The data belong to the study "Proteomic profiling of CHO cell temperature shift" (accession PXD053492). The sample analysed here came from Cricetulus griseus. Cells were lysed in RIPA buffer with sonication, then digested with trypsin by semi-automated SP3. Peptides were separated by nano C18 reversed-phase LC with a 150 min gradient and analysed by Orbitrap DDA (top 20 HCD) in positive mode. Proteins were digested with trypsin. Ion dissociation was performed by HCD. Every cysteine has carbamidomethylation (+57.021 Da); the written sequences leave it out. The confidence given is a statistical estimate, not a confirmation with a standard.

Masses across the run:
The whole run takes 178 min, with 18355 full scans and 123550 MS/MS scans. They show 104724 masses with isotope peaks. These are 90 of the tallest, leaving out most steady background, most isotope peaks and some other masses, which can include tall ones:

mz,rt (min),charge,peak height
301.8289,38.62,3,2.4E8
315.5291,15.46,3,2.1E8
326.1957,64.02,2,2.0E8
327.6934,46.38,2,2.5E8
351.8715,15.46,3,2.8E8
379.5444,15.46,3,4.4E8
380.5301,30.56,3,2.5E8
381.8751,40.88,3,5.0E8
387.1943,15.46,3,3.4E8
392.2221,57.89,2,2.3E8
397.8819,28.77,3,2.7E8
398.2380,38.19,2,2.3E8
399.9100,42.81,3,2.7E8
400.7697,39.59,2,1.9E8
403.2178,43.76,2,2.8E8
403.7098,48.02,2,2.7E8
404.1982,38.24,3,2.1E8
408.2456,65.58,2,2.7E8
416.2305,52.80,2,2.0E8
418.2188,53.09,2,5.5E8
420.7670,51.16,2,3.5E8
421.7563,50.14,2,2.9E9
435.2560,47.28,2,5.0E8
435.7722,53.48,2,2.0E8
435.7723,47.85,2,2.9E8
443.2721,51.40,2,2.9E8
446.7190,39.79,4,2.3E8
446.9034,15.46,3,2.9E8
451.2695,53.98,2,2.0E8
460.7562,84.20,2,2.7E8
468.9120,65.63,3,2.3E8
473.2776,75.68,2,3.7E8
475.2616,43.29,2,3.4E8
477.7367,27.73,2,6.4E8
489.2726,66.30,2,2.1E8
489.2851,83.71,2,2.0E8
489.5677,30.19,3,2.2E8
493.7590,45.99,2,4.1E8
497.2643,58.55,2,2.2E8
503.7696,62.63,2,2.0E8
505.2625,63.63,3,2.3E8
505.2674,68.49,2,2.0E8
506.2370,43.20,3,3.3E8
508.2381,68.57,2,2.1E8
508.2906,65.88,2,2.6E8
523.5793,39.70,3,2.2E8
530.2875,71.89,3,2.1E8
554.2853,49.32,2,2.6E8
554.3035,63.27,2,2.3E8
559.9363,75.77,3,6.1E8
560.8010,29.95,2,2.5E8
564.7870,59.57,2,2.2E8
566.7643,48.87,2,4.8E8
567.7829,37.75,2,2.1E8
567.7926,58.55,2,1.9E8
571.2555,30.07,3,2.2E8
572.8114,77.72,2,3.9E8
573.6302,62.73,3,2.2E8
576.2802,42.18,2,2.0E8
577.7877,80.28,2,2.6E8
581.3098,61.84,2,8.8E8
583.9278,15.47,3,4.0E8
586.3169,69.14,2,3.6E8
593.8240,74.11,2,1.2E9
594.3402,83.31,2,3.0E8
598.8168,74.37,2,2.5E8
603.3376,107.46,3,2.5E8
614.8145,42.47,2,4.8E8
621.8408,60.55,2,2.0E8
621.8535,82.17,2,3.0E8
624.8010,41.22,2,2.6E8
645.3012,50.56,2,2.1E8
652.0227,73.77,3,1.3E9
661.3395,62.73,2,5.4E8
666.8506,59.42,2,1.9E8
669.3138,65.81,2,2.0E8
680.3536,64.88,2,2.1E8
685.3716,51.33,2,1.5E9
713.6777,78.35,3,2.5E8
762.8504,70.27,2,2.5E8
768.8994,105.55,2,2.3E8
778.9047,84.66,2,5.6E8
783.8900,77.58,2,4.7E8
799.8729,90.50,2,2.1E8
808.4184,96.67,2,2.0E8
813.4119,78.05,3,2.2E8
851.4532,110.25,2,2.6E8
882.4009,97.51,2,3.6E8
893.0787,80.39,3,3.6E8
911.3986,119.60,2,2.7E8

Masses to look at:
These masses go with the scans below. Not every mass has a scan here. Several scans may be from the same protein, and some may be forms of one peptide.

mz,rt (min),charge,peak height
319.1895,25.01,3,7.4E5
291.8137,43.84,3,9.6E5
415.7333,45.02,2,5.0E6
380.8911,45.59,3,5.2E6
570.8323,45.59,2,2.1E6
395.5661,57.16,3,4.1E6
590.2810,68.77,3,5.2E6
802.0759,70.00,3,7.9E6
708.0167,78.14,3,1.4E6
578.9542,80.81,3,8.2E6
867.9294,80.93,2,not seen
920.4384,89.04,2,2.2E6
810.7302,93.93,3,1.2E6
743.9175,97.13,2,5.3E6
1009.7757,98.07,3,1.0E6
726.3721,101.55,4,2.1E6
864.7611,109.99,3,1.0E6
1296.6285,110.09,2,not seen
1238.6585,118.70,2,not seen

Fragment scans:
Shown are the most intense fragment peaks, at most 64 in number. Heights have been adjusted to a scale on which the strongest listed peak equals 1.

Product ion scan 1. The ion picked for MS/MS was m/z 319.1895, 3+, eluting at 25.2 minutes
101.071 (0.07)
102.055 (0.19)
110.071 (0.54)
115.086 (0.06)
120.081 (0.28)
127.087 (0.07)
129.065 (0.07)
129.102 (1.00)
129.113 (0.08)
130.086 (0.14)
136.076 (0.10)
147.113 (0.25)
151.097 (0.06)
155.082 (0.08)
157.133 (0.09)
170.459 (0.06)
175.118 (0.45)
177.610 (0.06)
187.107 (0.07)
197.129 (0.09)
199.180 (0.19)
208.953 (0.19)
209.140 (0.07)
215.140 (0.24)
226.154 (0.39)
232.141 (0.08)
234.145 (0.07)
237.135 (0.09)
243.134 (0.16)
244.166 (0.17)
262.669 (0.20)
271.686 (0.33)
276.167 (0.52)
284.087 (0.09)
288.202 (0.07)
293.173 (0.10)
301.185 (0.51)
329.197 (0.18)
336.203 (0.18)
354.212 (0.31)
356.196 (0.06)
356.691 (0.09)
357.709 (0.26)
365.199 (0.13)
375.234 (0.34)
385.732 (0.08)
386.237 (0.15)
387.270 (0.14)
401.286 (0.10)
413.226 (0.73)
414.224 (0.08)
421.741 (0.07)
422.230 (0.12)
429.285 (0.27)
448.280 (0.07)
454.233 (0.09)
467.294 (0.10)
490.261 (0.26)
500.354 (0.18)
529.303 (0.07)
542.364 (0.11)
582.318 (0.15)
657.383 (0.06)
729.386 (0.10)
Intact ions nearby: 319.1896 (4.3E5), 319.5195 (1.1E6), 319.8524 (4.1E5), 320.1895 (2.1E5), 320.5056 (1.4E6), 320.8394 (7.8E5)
Best match: IEGNLKGPK, probability 99%
Labelled peaks: 102.055 immonium E | 129.102 y(1)-H2O+ | 130.086 y(1)-NH3+ | 147.113 y(1)+ | 151.097 y(3)++ | 215.140 a(2)+ | 226.154 y(2)-H2O+ | 243.134 b(2)+ | 244.166 y(2)+ | 271.686 y(5)++ | 301.185 y(3)+ | 413.226 y(8)-NH3++ | 421.741 y(8)++ | 429.285 y(4)+ | 542.364 y(5)+

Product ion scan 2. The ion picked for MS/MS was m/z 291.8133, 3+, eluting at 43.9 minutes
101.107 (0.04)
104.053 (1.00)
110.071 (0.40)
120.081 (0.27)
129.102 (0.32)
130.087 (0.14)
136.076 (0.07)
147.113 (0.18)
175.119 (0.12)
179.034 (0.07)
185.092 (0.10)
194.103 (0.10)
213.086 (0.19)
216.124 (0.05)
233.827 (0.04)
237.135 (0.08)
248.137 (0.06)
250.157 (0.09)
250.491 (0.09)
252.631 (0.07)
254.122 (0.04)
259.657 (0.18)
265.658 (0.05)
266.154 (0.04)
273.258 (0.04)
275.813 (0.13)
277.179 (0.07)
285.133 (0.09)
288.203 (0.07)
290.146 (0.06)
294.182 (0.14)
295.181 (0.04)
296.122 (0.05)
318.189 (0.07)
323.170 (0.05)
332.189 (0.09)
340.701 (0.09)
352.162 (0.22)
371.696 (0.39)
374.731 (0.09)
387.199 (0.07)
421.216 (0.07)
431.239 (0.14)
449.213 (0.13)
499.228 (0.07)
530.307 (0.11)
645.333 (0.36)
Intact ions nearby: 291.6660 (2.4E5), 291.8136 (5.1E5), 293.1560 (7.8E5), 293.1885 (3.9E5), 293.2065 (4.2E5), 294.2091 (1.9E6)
Best match: MPDVHFK, probability 99%
Labelled peaks: 101.107 immonium K | 104.053 immonium M | 110.071 immonium H | 120.081 immonium F | 129.102 y(1)-H2O+ | 130.087 y(1)-NH3+ | 147.113 y(1)+ | 185.092 int(PD-CO) | 213.086 int(PD) | 216.124 y(3)++ | 237.135 int(VH) | 265.658 y(4)++ | 285.133 int(HF) | 294.182 y(2)+ | 323.170 y(5)++ | 352.162 int(DVH) | 371.696 y(6)++ | 431.239 y(3)+ | 449.213 int(PDVH) | 499.228 int(DVHF) | 530.307 y(4)+ | 645.333 y(5)+

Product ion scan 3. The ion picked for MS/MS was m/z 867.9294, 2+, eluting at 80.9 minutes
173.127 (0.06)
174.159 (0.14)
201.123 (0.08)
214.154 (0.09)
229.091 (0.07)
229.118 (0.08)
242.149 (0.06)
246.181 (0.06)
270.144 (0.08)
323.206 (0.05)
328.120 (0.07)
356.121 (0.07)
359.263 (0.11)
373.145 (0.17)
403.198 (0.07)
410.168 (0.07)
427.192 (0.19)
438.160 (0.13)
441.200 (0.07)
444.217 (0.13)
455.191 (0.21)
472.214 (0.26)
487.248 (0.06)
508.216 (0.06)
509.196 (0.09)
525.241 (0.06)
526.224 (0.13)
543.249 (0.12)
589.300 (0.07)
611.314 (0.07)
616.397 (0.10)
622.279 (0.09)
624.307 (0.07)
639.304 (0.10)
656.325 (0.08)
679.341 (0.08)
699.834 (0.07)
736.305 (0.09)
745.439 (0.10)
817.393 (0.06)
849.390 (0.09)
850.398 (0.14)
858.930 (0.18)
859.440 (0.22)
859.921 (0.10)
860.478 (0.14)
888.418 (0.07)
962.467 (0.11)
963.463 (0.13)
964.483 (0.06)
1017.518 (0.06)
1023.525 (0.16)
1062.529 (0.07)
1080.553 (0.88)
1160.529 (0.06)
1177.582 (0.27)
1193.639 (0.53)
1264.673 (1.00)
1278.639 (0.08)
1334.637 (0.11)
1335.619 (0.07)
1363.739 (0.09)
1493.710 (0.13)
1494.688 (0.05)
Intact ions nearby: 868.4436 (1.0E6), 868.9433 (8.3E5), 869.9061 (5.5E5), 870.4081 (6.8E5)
Best match: LDIDTPDIDIHGPEGK, probability 90%
Labelled peaks: 201.123 a(2)+ | 229.118 b(2)+ | 441.200 int(PDID) | 487.248 y(5)+ | 589.300 y(11)++ | 624.307 y(6)+ | 858.930 p-H2O++ | 1062.529 y(10)-H2O+ | 1177.582 y(11)+ | 1278.639 y(12)+

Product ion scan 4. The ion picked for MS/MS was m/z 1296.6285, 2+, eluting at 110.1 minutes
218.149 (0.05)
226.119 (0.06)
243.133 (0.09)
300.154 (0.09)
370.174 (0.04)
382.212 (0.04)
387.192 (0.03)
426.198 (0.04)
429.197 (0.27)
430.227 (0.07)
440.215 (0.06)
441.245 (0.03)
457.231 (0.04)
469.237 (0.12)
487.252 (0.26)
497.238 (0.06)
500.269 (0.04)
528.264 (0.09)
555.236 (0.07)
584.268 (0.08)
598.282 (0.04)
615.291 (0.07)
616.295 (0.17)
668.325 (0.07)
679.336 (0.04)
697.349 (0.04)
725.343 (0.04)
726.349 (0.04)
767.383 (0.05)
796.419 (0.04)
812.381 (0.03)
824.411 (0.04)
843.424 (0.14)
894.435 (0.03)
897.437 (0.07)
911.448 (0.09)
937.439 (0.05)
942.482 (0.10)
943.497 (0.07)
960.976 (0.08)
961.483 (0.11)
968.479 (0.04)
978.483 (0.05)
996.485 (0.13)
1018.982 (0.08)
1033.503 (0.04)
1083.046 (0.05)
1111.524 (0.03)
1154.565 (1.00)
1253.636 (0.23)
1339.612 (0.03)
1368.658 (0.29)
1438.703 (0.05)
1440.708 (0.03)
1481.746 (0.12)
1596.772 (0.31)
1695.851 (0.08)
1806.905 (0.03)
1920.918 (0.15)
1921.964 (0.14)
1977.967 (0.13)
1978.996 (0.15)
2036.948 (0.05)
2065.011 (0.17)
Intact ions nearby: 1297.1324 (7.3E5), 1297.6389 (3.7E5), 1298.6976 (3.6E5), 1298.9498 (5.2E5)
Best match: ADIEVSGPQVDIDVPDVNIEGPDAK, probability 99%
Labelled peaks: 218.149 y(2)+ | 226.119 int(PQ) | 243.133 int(IE) | 300.154 b(3)+ | 370.174 int(SGPQ) | 426.198 int(PDVN) | 429.197 b(4)+ | 430.227 y(4)+ | 440.215 int(PQVD) | 457.231 int(DIEV) | 469.237 y(5)-H2O+ | 487.252 y(5)+ | 500.269 a(5)+ | 528.264 b(5)+ | 598.282 y(6)-H2O+ | 615.291 b(6)+ | 616.295 y(6)+ | 668.325 int(PQVDID) | 843.424 y(8)+ | 897.437 b(9)+ | 942.482 y(9)+ | 960.976 y(18)++ | 961.483 y(18)++ iso1 | 978.483 b(10)-H2O+ | 996.485 b(10)+ | 1111.524 b(11)+ | 1154.565 y(11)+ | 1253.636 y(12)+ | 1339.612 b(13)+ | 1368.658 y(13)+ | 1438.703 b(14)+ | 1481.746 y(14)+ | 1596.772 y(15)+ | 1695.851 y(16)+ | 1920.918 y(18)+ | 1977.967 y(19)+ | 2065.011 y(20)+

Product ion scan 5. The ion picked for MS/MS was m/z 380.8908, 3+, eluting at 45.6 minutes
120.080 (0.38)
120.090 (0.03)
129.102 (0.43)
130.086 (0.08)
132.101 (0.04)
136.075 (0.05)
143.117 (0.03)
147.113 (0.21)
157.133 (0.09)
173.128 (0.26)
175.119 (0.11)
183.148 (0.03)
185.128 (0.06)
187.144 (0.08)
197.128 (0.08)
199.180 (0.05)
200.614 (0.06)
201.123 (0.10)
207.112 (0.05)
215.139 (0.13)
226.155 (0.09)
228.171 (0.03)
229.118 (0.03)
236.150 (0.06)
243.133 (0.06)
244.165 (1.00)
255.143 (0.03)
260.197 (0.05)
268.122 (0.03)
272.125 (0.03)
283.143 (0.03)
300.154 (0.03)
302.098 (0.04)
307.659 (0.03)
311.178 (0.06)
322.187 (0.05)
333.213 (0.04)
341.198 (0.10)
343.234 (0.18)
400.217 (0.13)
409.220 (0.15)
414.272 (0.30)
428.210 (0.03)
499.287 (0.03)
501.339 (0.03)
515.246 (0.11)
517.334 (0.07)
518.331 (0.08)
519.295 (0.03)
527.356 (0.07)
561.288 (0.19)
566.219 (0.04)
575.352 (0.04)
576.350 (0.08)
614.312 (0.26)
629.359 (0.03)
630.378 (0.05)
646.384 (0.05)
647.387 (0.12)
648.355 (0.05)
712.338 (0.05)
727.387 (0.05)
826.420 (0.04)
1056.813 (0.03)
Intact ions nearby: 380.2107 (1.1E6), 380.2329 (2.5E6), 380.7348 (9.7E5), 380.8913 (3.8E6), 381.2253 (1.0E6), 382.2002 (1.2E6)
Best match: VKGDVDLAVPK, probability 99%
Labelled peaks: 129.102 y(1)-H2O+ | 130.086 y(1)-NH3+ | 147.113 y(1)+ | 200.614 b(4)++ | 226.155 y(2)-H2O+ | 228.171 b(2)+ | 244.165 y(2)+ | 272.125 int(GDV) | 300.154 int(DLA) | 307.659 b(6)++ | 343.234 y(3)+ | 400.217 b(4)+ | 414.272 y(4)+ | 499.287 b(5)+ | 527.356 y(5)+ | 614.312 b(6)+ | 727.387 b(7)+

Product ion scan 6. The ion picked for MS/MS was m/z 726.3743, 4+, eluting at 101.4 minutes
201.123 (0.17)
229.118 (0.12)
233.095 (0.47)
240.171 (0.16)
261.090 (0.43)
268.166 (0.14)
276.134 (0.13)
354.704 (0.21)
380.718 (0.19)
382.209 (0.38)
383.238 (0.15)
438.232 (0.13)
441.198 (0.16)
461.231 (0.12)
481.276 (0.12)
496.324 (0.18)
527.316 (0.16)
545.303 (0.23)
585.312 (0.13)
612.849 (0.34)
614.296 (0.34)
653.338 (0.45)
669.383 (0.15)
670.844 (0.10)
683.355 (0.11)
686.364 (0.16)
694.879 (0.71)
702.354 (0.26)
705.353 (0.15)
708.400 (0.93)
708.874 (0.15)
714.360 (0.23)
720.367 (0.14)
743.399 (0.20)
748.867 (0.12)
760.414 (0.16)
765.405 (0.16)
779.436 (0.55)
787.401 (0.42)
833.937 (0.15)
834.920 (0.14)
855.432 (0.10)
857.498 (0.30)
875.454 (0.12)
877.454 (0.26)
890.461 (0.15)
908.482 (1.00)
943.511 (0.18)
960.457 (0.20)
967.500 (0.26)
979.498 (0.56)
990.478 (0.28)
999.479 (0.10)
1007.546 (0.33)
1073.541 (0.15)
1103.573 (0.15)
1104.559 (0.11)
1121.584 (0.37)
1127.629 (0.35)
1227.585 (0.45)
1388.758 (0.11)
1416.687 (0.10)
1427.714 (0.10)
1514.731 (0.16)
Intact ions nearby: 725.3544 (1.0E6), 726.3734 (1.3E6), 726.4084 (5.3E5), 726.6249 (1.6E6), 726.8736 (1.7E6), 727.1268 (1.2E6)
Best match: MEGEIKVPDLDISSPGINVEAPDIHVK, probability 99%
Labelled peaks: 201.123 int(IS) | 229.118 int(DL) | 233.095 a(2)+ | 261.090 b(2)+ | 268.166 int(PGI) | 354.704 y(6)++ | 382.209 int(PGIN) | 383.238 y(3)+ | 441.198 int(PDLD) | 481.276 int(PGINV) | 496.324 y(4)+ | 614.296 b(11)++ | 670.844 b(12)++ | 686.364 y(13)-NH3++ | 694.879 y(13)++ | 705.353 b(13)-H2O++ | 708.400 y(6)+ | 714.360 b(13)++ | 748.867 b(14)-H2O++ | 779.436 y(7)+ | 787.401 b(7)+ | 834.920 b(16)++ | 890.461 y(8)-H2O+ | 908.482 y(8)+ | 943.511 y(18)-H2O++ | 999.479 b(9)+ | 1007.546 y(9)+ | 1103.573 y(10)-H2O+ | 1104.559 y(10)-NH3+ | 1121.584 y(10)+ | 1227.585 b(11)+ | 1388.758 y(13)+ | 1427.714 b(13)+ | 1514.731 b(14)+

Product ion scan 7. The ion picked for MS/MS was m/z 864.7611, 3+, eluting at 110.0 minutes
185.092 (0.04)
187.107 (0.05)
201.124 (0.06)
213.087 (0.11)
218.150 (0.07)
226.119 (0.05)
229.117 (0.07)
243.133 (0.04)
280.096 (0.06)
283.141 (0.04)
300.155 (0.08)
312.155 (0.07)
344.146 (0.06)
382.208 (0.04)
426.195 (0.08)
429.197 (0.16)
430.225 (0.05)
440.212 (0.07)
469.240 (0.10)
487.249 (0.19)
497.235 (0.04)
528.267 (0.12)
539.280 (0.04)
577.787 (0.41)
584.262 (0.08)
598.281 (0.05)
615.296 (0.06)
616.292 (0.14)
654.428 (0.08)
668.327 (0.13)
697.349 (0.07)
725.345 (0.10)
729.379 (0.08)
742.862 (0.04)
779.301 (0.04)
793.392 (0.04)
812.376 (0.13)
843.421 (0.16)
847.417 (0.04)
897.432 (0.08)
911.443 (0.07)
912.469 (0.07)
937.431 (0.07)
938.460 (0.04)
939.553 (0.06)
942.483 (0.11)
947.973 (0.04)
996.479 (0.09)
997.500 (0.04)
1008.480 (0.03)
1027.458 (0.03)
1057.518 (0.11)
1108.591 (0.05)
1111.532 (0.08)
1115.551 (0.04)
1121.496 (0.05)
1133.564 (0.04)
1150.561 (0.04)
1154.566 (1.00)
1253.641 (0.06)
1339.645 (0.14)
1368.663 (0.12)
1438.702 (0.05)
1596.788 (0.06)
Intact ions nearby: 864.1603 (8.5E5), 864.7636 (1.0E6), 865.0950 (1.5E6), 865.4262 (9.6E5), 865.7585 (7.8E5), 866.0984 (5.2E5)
Same neutral mass as scan 4, in a different charge state and at about the same time. Recurring here: that scan's y(5)+, y(6)+, y(8)+, y(9)+, y(11)+, y(12)+, y(13)+ and y(15)+.
Best match: ADIEVSGPQVDIDVPDVNIEGPDAK, probability 99%
Labelled peaks: 185.092 int(PD-CO) | 187.107 int(VS) | 201.124 y(2)-NH3+ | 213.087 int(PD) | 218.150 y(2)+ | 226.119 int(PQ) | 229.117 int(DI) | 243.133 int(IE) | 283.141 int(GPQ) | 300.155 b(3)+ | 312.155 int(DVP) | 344.146 int(DID) | 382.208 int(GPQV) | 426.195 int(PDVN) | 429.197 b(4)+ | 430.225 y(4)+ | 440.212 int(PQVD) | 469.240 y(5)-H2O+ | 487.249 y(5)+ | 528.267 b(5)+ | 539.280 int(PDVNI) | 577.787 y(11)++ | 598.281 y(6)-H2O+ | 615.296 b(6)+ | 616.292 y(6)+ | 668.327 int(PQVDID) | 729.379 y(7)+ | 843.421 y(8)+ | 897.432 b(9)+ | 912.469 y(17)++ | 942.483 y(9)+ | 1057.518 y(10)+ | 1111.532 b(11)+ | 1154.566 y(11)+ | 1253.641 y(12)+ | 1339.645 b(13)+ | 1368.663 y(13)+ | 1438.702 b(14)+ | 1596.788 y(15)+

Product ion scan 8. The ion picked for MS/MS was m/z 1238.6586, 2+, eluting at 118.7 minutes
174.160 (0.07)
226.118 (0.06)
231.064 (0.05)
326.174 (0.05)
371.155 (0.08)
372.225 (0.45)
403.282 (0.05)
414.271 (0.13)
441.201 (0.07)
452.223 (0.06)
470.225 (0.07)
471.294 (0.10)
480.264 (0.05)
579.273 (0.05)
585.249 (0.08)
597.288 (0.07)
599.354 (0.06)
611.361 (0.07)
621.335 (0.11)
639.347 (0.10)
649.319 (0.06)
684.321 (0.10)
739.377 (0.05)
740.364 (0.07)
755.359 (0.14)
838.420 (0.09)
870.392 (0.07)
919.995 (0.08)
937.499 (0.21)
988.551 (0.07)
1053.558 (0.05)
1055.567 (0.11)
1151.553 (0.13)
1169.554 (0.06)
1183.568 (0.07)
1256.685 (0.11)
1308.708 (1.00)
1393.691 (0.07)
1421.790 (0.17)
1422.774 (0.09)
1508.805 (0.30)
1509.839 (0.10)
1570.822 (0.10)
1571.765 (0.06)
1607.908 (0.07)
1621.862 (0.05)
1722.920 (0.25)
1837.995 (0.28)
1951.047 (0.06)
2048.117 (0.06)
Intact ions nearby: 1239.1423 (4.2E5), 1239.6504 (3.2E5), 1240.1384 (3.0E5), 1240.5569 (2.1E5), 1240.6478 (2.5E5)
Best match: GPAVGGSLPGISVQGLEGNLQMPGIK, probability 60%
Labelled peaks: 226.118 b(3)+ | 414.271 y(4)+ | 621.335 b(8)-H2O+ | 639.347 b(8)+ | 1256.685 y(12)+ | 1570.822 y(15)+ | 1722.920 y(17)-H2O+ | 1837.995 y(18)+ | 1951.047 y(19)+

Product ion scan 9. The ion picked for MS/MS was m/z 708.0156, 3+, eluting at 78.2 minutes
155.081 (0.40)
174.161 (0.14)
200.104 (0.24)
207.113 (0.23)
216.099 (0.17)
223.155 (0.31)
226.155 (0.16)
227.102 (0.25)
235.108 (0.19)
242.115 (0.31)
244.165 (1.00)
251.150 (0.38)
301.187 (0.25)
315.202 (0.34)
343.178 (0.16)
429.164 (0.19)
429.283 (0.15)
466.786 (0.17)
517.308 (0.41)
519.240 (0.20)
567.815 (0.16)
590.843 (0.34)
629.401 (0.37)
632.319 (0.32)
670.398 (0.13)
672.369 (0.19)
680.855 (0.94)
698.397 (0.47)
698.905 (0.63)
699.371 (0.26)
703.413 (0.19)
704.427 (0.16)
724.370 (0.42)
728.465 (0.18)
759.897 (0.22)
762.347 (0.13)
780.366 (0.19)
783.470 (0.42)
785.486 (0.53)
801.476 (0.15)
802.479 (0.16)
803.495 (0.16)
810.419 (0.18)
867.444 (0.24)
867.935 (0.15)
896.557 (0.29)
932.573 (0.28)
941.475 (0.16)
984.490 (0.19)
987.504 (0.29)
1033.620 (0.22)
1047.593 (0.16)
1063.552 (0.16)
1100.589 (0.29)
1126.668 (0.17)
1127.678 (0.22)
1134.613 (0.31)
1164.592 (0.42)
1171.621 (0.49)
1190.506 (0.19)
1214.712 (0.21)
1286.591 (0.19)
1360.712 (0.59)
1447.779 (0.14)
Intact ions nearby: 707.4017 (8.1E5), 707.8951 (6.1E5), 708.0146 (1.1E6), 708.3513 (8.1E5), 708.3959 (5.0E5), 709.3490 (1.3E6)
Best match: GPSFNTASPESDFGVSLKGPK, probability 99%
Labelled peaks: 155.081 b(2)+ | 207.113 int(SF-CO) | 216.099 int(NT) | 226.155 y(2)-H2O+ | 227.102 int(PE) | 235.108 int(SF) | 242.115 b(3)+ | 244.165 y(2)+ | 301.187 y(3)+ | 315.202 y(6)++ | 429.164 int(PESD) | 429.283 y(4)+ | 466.786 y(9)++ | 567.815 y(11)++ | 629.401 y(6)+ | 680.855 y(13)++ | 724.370 y(14)++ | 728.465 y(7)+ | 759.897 y(15)++ | 762.347 b(8)+ | 785.486 y(8)+ | 810.419 y(16)++ | 867.444 y(17)++ | 932.573 y(9)+ | 984.490 y(19)++ | 1047.593 y(10)+ | 1134.613 y(11)+ | 1190.506 b(12)+ | 1360.712 y(13)+

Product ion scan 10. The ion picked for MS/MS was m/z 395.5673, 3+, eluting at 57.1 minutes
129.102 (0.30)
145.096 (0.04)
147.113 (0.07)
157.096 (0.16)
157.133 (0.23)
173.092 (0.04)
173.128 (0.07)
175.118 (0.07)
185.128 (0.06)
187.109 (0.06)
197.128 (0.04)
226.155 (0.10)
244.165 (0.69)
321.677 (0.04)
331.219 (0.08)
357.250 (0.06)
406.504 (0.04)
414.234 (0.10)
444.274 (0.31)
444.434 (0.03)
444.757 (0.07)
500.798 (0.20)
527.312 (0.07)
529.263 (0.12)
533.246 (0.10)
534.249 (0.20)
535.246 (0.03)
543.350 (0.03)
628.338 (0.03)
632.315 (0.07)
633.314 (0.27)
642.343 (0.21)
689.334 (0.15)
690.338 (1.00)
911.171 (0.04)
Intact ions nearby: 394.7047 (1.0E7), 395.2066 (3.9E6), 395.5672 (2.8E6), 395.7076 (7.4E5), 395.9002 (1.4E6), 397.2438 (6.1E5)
Best match: IKGDLDVSIPK, probability 99%
Labelled peaks: 129.102 y(1)-H2O+ | 147.113 y(1)+ | 226.155 y(2)-H2O+ | 244.165 y(2)+ | 321.677 b(6)++ | 357.250 y(3)+ | 414.234 b(4)+ | 444.274 y(4)+ | 527.312 b(5)+ | 543.350 y(5)+ | 642.343 b(6)+

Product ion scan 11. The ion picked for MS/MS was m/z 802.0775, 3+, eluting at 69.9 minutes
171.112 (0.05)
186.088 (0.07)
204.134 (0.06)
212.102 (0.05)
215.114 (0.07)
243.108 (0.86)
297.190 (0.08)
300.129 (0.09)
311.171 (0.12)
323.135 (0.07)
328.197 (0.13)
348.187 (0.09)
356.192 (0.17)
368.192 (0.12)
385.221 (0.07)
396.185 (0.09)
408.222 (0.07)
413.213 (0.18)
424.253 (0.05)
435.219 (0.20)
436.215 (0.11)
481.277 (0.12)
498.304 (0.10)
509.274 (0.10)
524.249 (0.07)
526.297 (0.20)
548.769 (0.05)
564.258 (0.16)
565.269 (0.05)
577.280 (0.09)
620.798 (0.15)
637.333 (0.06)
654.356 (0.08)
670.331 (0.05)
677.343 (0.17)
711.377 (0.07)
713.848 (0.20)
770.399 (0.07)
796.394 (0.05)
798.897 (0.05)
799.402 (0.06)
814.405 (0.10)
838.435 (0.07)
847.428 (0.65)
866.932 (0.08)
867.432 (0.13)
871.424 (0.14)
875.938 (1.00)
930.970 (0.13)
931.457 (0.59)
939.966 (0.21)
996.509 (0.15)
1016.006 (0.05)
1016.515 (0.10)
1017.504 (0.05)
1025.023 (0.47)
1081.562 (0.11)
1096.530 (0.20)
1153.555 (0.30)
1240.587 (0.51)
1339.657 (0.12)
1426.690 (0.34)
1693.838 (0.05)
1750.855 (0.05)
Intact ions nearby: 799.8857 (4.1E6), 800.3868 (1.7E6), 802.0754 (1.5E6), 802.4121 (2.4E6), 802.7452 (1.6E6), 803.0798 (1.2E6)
Best match: GGQIGLQGPGLSVSGPQGHLESGSGK, probability 99%
Labelled peaks: 171.112 int(IG) | 186.088 int(GQ) | 204.134 y(2)+ | 212.102 int(GPG) | 215.114 a(3)+ | 243.108 b(3)+ | 328.197 a(4)+ | 348.187 y(4)+ | 356.192 b(4)+ | 385.221 a(5)+ | 396.185 b(5)-NH3+ | 413.213 b(5)+ | 435.219 y(5)+ | 436.215 y(9)++ | 498.304 a(6)+ | 509.274 b(6)-NH3+ | 526.297 b(6)+ | 548.769 y(11)++ | 564.258 y(6)+ | 577.280 y(12)++ | 620.798 y(13)++ | 637.333 b(7)-NH3+ | 654.356 b(7)+ | 670.331 y(14)++ | 677.343 y(7)+ | 711.377 b(8)+ | 713.848 y(15)++ | 796.394 p-NH3+++ | 798.897 y(17)++ | 799.402 y(17)++ iso1 | 814.405 y(8)+ | 847.428 y(18)++ | 866.932 y(19)-H2O++ | 867.432 y(19)-H2O++ iso1 | 871.424 y(9)+ | 875.938 y(19)++ | 931.457 y(20)-NH3++ | 939.966 y(20)++ | 996.509 y(21)++ | 1016.006 y(22)-H2O++ | 1016.515 y(22)-NH3++ | 1025.023 y(22)++ | 1081.562 y(23)++ | 1096.530 y(11)+ | 1153.555 y(12)+ | 1240.587 y(13)+ | 1339.657 y(14)+ | 1426.690 y(15)+ | 1693.838 y(18)+ | 1750.855 y(19)+

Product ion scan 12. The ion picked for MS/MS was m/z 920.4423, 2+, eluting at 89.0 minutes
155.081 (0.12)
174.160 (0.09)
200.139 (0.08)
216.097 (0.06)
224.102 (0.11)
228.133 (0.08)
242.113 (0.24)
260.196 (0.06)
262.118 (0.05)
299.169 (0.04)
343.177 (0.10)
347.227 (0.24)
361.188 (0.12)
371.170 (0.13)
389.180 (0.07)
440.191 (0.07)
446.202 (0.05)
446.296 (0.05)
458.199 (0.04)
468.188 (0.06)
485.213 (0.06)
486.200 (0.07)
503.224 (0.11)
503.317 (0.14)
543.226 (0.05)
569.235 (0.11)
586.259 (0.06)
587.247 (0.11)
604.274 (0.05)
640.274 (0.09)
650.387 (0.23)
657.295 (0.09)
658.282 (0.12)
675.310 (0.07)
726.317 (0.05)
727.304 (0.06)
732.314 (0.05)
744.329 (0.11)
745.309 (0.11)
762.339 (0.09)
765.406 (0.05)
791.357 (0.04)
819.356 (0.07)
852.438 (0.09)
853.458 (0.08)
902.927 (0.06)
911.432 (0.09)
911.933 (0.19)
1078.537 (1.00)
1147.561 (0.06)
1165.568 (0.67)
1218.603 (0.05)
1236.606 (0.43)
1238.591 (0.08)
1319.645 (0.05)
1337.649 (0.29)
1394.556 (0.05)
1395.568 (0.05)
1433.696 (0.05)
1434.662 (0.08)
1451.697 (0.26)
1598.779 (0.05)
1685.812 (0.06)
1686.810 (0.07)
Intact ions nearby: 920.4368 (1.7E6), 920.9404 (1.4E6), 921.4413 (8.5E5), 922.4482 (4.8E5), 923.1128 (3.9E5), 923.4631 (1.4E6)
Compared with scan 9, this peptide measures about 282.15 Da lighter. Recurring here: that scan's b(2)+, b(3)+ and b(8)+. Shifted by that mass: that scan's y(13)+ to 1078.537 (y(10)+ here).
Best match: GPSFNTASPESDFGVSLK, probability 99%
Labelled peaks: 155.081 b(2)+ | 216.097 int(NT) | 224.102 b(3)-H2O+ | 242.113 b(3)+ | 260.196 y(2)+ | 262.118 int(FN) | 347.227 y(3)+ | 361.188 a(4)+ | 371.170 b(4)-H2O+ | 389.180 b(4)+ | 446.202 int(PSFN) | 446.296 y(4)+ | 485.213 b(5)-H2O+ | 486.200 b(5)-NH3+ | 503.224 b(5)+ | 503.317 y(5)+ | 586.259 b(6)-H2O+ | 587.247 b(6)-NH3+ | 604.274 b(6)+ | 650.387 y(6)+ | 657.295 b(7)-H2O+ | 658.282 b(7)-NH3+ | 675.310 b(7)+ | 744.329 b(8)-H2O+ | 745.309 b(8)-NH3+ | 762.339 b(8)+ | 765.406 y(7)+ | 852.438 y(8)+ | 911.432 p-H2O++ | 911.933 p-NH3++ | 1078.537 y(10)+ | 1147.561 y(11)-H2O+ | 1165.568 y(11)+ | 1218.603 y(12)-H2O+ | 1236.606 y(12)+ | 1319.645 y(13)-H2O+ | 1337.649 y(13)+ | 1433.696 y(14)-H2O+ | 1434.662 y(14)-NH3+ | 1451.697 y(14)+ | 1598.779 y(15)+ | 1685.812 y(16)+ | 1686.810 y(16)+ iso1

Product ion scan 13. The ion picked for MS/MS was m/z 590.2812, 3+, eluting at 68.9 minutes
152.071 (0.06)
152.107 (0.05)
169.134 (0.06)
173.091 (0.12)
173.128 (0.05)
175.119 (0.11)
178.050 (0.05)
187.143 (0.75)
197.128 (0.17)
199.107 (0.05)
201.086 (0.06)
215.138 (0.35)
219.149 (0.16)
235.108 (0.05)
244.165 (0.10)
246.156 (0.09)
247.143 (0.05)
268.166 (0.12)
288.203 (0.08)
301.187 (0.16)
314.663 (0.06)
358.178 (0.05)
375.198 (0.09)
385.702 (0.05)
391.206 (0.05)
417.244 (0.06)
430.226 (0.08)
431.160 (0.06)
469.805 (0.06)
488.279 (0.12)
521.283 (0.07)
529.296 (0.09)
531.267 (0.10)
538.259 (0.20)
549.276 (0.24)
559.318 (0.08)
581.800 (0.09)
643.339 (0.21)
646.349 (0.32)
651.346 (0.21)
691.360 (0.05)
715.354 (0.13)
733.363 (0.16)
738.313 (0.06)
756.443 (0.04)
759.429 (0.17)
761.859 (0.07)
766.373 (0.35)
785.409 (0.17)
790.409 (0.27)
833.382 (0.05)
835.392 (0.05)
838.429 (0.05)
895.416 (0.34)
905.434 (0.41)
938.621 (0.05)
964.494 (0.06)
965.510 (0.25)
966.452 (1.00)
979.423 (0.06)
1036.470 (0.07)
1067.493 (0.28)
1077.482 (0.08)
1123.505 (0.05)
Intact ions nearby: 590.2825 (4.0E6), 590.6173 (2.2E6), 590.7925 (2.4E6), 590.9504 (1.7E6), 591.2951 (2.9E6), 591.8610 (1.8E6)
Best match: GPHVSAPSMDFNVEGPK, probability 99%
Labelled peaks: 244.165 y(2)+ | 301.187 y(3)+ | 314.663 b(7)-H2O++ | 358.178 b(8)-H2O++ | 391.206 b(4)+ | 430.226 y(4)+ | 431.160 int(PSMD) | 521.283 a(6)+ | 529.296 y(5)+ | 531.267 b(6)-H2O+ | 549.276 b(6)+ | 643.339 y(6)+ | 715.354 b(8)-H2O+ | 733.363 b(8)+ | 790.409 y(7)+ | 905.434 y(8)+ | 979.423 b(10)+ | 1036.470 y(9)+ | 1123.505 y(10)+

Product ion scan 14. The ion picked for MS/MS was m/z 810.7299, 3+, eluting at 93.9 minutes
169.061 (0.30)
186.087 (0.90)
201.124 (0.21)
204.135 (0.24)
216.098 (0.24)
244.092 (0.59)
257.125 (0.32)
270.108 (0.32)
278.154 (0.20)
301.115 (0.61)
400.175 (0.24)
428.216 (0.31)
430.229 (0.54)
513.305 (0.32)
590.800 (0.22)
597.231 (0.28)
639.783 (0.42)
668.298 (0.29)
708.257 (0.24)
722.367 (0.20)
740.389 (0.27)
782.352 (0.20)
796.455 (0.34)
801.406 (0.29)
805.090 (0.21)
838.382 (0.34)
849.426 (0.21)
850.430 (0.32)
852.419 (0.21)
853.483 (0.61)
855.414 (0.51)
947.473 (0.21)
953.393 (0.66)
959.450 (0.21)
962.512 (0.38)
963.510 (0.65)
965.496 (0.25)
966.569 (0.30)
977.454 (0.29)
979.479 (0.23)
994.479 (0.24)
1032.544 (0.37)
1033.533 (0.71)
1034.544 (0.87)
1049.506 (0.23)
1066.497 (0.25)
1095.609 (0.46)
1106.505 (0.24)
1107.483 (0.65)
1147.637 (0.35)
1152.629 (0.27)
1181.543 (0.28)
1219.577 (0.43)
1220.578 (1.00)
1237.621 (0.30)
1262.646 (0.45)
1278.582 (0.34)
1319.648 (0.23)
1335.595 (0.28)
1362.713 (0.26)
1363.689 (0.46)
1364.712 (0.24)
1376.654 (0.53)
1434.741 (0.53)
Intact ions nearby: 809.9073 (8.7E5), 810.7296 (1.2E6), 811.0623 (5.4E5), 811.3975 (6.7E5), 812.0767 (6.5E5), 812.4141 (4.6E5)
Best match: IKGDVPSVGLEGPDIDLQS(ph)PEGK, probability 98%
Labelled peaks: 204.135 y(2)+ | 270.108 int(GPD) | 428.216 y(8)-H3PO4++ | 430.229 y(4)+ | 513.305 b(5)+ | 590.800 y(11)-H3PO4++ | 597.231 y(5)+ | 639.783 y(11)++ | 668.298 y(12)++ | 708.257 y(6)-NH3+ | 740.389 y(7)-H3PO4+ | 796.455 b(8)+ | 838.382 y(7)+ | 853.483 b(9)+ | 855.414 y(8)-H3PO4+ | 953.393 y(8)+ | 959.450 y(18)++ | 966.569 b(10)+ | 1049.506 b(20)++ | 1066.497 y(9)+ | 1095.609 b(11)+ | 1152.629 b(12)+ | 1237.621 y(12)-H3PO4+ | 1278.582 y(11)+ | 1335.595 y(12)+ | 1364.712 b(14)+

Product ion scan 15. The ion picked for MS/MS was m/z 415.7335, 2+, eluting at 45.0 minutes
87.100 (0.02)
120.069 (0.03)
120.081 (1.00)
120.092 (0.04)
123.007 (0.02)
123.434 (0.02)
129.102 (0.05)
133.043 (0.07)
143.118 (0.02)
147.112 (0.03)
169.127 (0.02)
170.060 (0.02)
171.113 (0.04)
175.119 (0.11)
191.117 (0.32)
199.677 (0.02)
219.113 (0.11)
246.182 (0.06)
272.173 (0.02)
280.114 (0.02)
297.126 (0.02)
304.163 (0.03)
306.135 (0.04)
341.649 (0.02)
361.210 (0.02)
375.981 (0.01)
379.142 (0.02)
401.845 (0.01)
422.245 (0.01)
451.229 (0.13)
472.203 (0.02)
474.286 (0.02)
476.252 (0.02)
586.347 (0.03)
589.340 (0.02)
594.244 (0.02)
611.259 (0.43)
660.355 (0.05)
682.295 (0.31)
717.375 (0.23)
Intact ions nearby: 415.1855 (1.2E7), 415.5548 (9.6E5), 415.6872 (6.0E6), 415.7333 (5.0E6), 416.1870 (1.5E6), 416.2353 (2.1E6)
Best match: LGGELDVK, probability 90%
Labelled peaks: 129.102 y(1)-H2O+ | 143.118 a(2)+ | 147.112 y(1)+ | 171.113 b(2)+ | 246.182 y(2)+ | 361.210 y(3)+ | 474.286 y(4)+ | 660.355 y(6)+ | 717.375 y(7)+

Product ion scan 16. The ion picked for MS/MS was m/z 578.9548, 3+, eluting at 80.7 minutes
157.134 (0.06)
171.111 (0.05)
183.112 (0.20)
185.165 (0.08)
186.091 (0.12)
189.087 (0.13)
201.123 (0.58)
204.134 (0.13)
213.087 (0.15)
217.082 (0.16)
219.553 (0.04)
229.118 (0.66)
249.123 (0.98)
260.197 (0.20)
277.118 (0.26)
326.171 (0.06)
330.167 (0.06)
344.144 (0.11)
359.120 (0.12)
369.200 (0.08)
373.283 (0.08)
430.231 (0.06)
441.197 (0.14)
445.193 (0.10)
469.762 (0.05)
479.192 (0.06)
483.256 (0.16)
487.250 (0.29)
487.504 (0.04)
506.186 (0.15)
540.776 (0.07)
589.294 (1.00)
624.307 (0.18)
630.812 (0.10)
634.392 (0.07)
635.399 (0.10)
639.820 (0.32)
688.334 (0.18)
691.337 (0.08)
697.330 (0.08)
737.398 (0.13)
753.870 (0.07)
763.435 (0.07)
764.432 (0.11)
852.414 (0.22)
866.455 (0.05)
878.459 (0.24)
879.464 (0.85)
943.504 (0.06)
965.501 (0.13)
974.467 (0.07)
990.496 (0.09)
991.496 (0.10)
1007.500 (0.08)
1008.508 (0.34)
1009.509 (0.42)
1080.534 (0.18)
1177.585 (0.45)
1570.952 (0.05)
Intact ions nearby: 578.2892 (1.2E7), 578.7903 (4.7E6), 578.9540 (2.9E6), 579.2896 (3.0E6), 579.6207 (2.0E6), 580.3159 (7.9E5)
The same neutral mass as scan 3, at another charge and at about the same time. Recurring here: scan 3's b(2)+, y(5)+, y(6)+, y(11)+ and y(11)++.
Best match: LDIDTPDIDIHGPEGK, probability 99%
Labelled peaks: 189.087 int(DT-CO) | 201.123 a(2)+ | 204.134 y(2)+ | 213.087 int(PD) | 217.082 int(DT) | 229.118 b(2)+ | 326.171 int(PDI) | 330.167 int(IDT) | 344.144 int(DID) | 369.200 y(7)++ | 430.231 y(4)+ | 441.197 int(PDID) | 445.193 int(DIDT) | 483.256 y(9)++ | 487.250 y(5)+ | 540.776 y(10)++ | 589.294 y(11)++ | 624.307 y(6)+ | 630.812 y(12)-H2O++ | 639.820 y(12)++ | 688.334 y(13)-H2O++ | 691.337 int(PDIDIH) | 697.330 y(13)++ | 737.398 y(7)+ | 753.870 y(14)++ | 852.414 y(8)+ | 965.501 y(9)+ | 1080.534 y(10)+ | 1177.585 y(11)+
Probably mixed in: FEDENFILK, charge 2, m/z 577.79; its peaks: 260.197 y(2)+ | 277.118 b(2)+ | 373.283 y(3)+ | 634.392 y(5)+ | 763.435 y(6)+ | 878.459 y(7)+ | 1007.500 y(8)+

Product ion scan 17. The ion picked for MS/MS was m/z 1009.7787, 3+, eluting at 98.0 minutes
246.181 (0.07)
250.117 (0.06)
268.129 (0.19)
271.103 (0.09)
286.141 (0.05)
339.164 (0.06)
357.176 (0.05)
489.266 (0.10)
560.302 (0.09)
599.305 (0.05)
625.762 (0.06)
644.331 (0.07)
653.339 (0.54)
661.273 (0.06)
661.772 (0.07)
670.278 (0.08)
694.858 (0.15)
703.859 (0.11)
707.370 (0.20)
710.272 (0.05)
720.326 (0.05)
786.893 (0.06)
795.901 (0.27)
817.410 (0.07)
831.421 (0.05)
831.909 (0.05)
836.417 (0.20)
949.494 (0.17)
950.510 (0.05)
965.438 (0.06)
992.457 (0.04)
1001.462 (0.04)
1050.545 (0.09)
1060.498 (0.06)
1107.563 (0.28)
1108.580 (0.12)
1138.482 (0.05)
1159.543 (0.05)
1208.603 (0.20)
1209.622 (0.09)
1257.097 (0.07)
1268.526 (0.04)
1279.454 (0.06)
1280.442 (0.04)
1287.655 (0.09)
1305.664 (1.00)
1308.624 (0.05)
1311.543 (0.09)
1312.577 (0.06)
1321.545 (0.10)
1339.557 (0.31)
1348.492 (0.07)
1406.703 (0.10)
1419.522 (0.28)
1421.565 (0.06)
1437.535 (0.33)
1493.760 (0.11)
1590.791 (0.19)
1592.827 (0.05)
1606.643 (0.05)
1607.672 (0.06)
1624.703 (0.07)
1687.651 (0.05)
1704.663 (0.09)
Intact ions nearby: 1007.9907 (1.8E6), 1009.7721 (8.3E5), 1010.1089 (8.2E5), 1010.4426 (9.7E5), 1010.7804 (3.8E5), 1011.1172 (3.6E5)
Best match: S(ph)NSFSDEREFSAPSTPTGTLEFAGGEVK, probability 35%; or SNS(ph)FSDEREFSAPSTPTGTLEFAGGEVK, probability 30%; or SNSFS(ph)DEREFSAPSTPTGTLEFAGGEVK, probability 25%
Localization is not certain.
Labelled peaks for the first candidate: 246.181 y(2)+ | 268.129 int(PST-H2O) | 271.103 b(3)-H3PO4+ | 286.141 int(PST) | 357.176 int(APST) | 489.266 y(5)+ | 560.302 y(6)+ | 599.305 int(PTGTLE) | 644.331 y(13)-H2O++ | 653.339 y(13)++ | 670.278 b(12)-H3PO4++ | 694.858 y(14)-H2O++ | 703.859 y(14)++ | 707.370 y(7)+ | 786.893 y(16)-H2O++ | 795.901 y(16)++ | 831.421 y(17)++ | 836.417 y(8)+ | 949.494 y(9)+ | 1050.545 y(10)+ | 1107.563 y(11)+ | 1208.603 y(12)+ | 1268.526 b(11)-H3PO4+ | 1279.454 b(10)+ | 1287.655 y(13)-H2O+ | 1305.664 y(13)+ | 1339.557 b(12)-H3PO4+ | 1348.492 b(11)-H2O+ | 1406.703 y(14)+ | 1419.522 b(12)-H2O+ | 1437.535 b(12)+ | 1493.760 y(15)+ | 1590.791 y(16)+ | 1704.663 b(15)-H2O+

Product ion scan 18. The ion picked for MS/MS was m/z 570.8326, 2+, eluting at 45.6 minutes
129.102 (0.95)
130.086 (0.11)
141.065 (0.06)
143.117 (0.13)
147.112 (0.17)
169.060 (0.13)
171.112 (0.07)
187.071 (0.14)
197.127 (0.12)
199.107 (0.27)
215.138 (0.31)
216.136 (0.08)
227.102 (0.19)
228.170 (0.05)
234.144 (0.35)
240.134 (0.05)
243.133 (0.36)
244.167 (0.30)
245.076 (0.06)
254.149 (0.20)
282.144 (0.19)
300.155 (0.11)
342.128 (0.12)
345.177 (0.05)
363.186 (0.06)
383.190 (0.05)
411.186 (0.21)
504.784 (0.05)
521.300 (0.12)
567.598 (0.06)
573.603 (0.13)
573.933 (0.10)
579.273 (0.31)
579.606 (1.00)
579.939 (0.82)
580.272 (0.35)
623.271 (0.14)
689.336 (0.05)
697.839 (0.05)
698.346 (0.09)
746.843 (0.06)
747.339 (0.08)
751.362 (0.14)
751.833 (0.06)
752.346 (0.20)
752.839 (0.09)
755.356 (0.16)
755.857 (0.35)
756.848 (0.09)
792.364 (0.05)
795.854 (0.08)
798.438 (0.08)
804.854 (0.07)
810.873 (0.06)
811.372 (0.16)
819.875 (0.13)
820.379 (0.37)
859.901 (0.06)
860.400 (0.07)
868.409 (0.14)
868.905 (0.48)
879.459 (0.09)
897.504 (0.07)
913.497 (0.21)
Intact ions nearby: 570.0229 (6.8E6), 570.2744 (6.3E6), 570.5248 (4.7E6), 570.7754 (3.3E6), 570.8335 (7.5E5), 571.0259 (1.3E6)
Same neutral mass as scan 5, in a different charge state and at about the same time. The peaks in common include scan 5's b(2)+, y(1)+ and y(2)+.
Best match: VKGDVDLAVPK, probability 90%
Labelled peaks: 129.102 y(1)-H2O+ | 130.086 y(1)-NH3+ | 147.112 y(1)+ | 228.170 b(2)+ | 244.167 y(2)+ | 383.190 b(4)-NH3+ | 521.300 y(10)++ | 798.438 b(8)+ | 897.504 b(9)+ | 913.497 y(9)+

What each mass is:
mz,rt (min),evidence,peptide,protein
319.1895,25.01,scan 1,IEGNLKGPK,Ahnak
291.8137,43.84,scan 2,MPDVHFK,Ahnak
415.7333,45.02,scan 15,LGGELDVK,Ahnak
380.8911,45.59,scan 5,VKGDVDLAVPK,Ahnak
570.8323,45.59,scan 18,VKGDVDLAVPK,Ahnak
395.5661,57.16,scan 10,IKGDLDVSIPK,Ahnak
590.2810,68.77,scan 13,GPHVSAPSMDFNVEGPK,Ahnak
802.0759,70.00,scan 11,GGQIGLQGPGLSVSGPQGHLESGSGK,Ahnak
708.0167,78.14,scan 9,GPSFNTASPESDFGVSLKGPK,Ahnak
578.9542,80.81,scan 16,LDIDTPDIDIHGPEGK,Ahnak
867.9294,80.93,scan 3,LDIDTPDIDIHGPEGK,Ahnak
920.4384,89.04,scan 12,GPSFNTASPESDFGVSLK,Ahnak
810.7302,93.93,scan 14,IKGDVPSVGLEGPDIDLQS(ph)PEGK,Ahnak
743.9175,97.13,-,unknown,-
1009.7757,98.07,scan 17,S(ph)NSFSDEREFSAPSTPTGTLEFAGGEVK (site uncertain),Ahnak
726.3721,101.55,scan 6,MEGEIKVPDLDISSPGINVEAPDIHVK,Ahnak
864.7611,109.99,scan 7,ADIEVSGPQVDIDVPDVNIEGPDAK,Ahnak
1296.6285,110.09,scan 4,ADIEVSGPQVDIDVPDVNIEGPDAK,Ahnak
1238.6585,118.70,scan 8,GPAVGGSLPGISVQGLEGNLQMPGIK (uncertain),"Ahnak, if the peptide is right"

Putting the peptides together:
- Scans 1, 2, 3, 4, 5, 6, 7, 9, 10, 11, 12, 13, 14, 15, 16, 17 and 18: 14 peptides of Neuroblast differentiation-associated protein AHNAK isoform X20 (Ahnak, A0A9J7GVT0). These scans cover residues 3442-3466, 4154-4164, 4190-4196, 4214-4224, 4241-4256, 4616-4623, 4793-4819, 4835-4843, 4888-4910, 5124-5140, 5214-5234, 5299-5324 and 5448-5475 of its 5551 residues. Scan 8 may belong here too.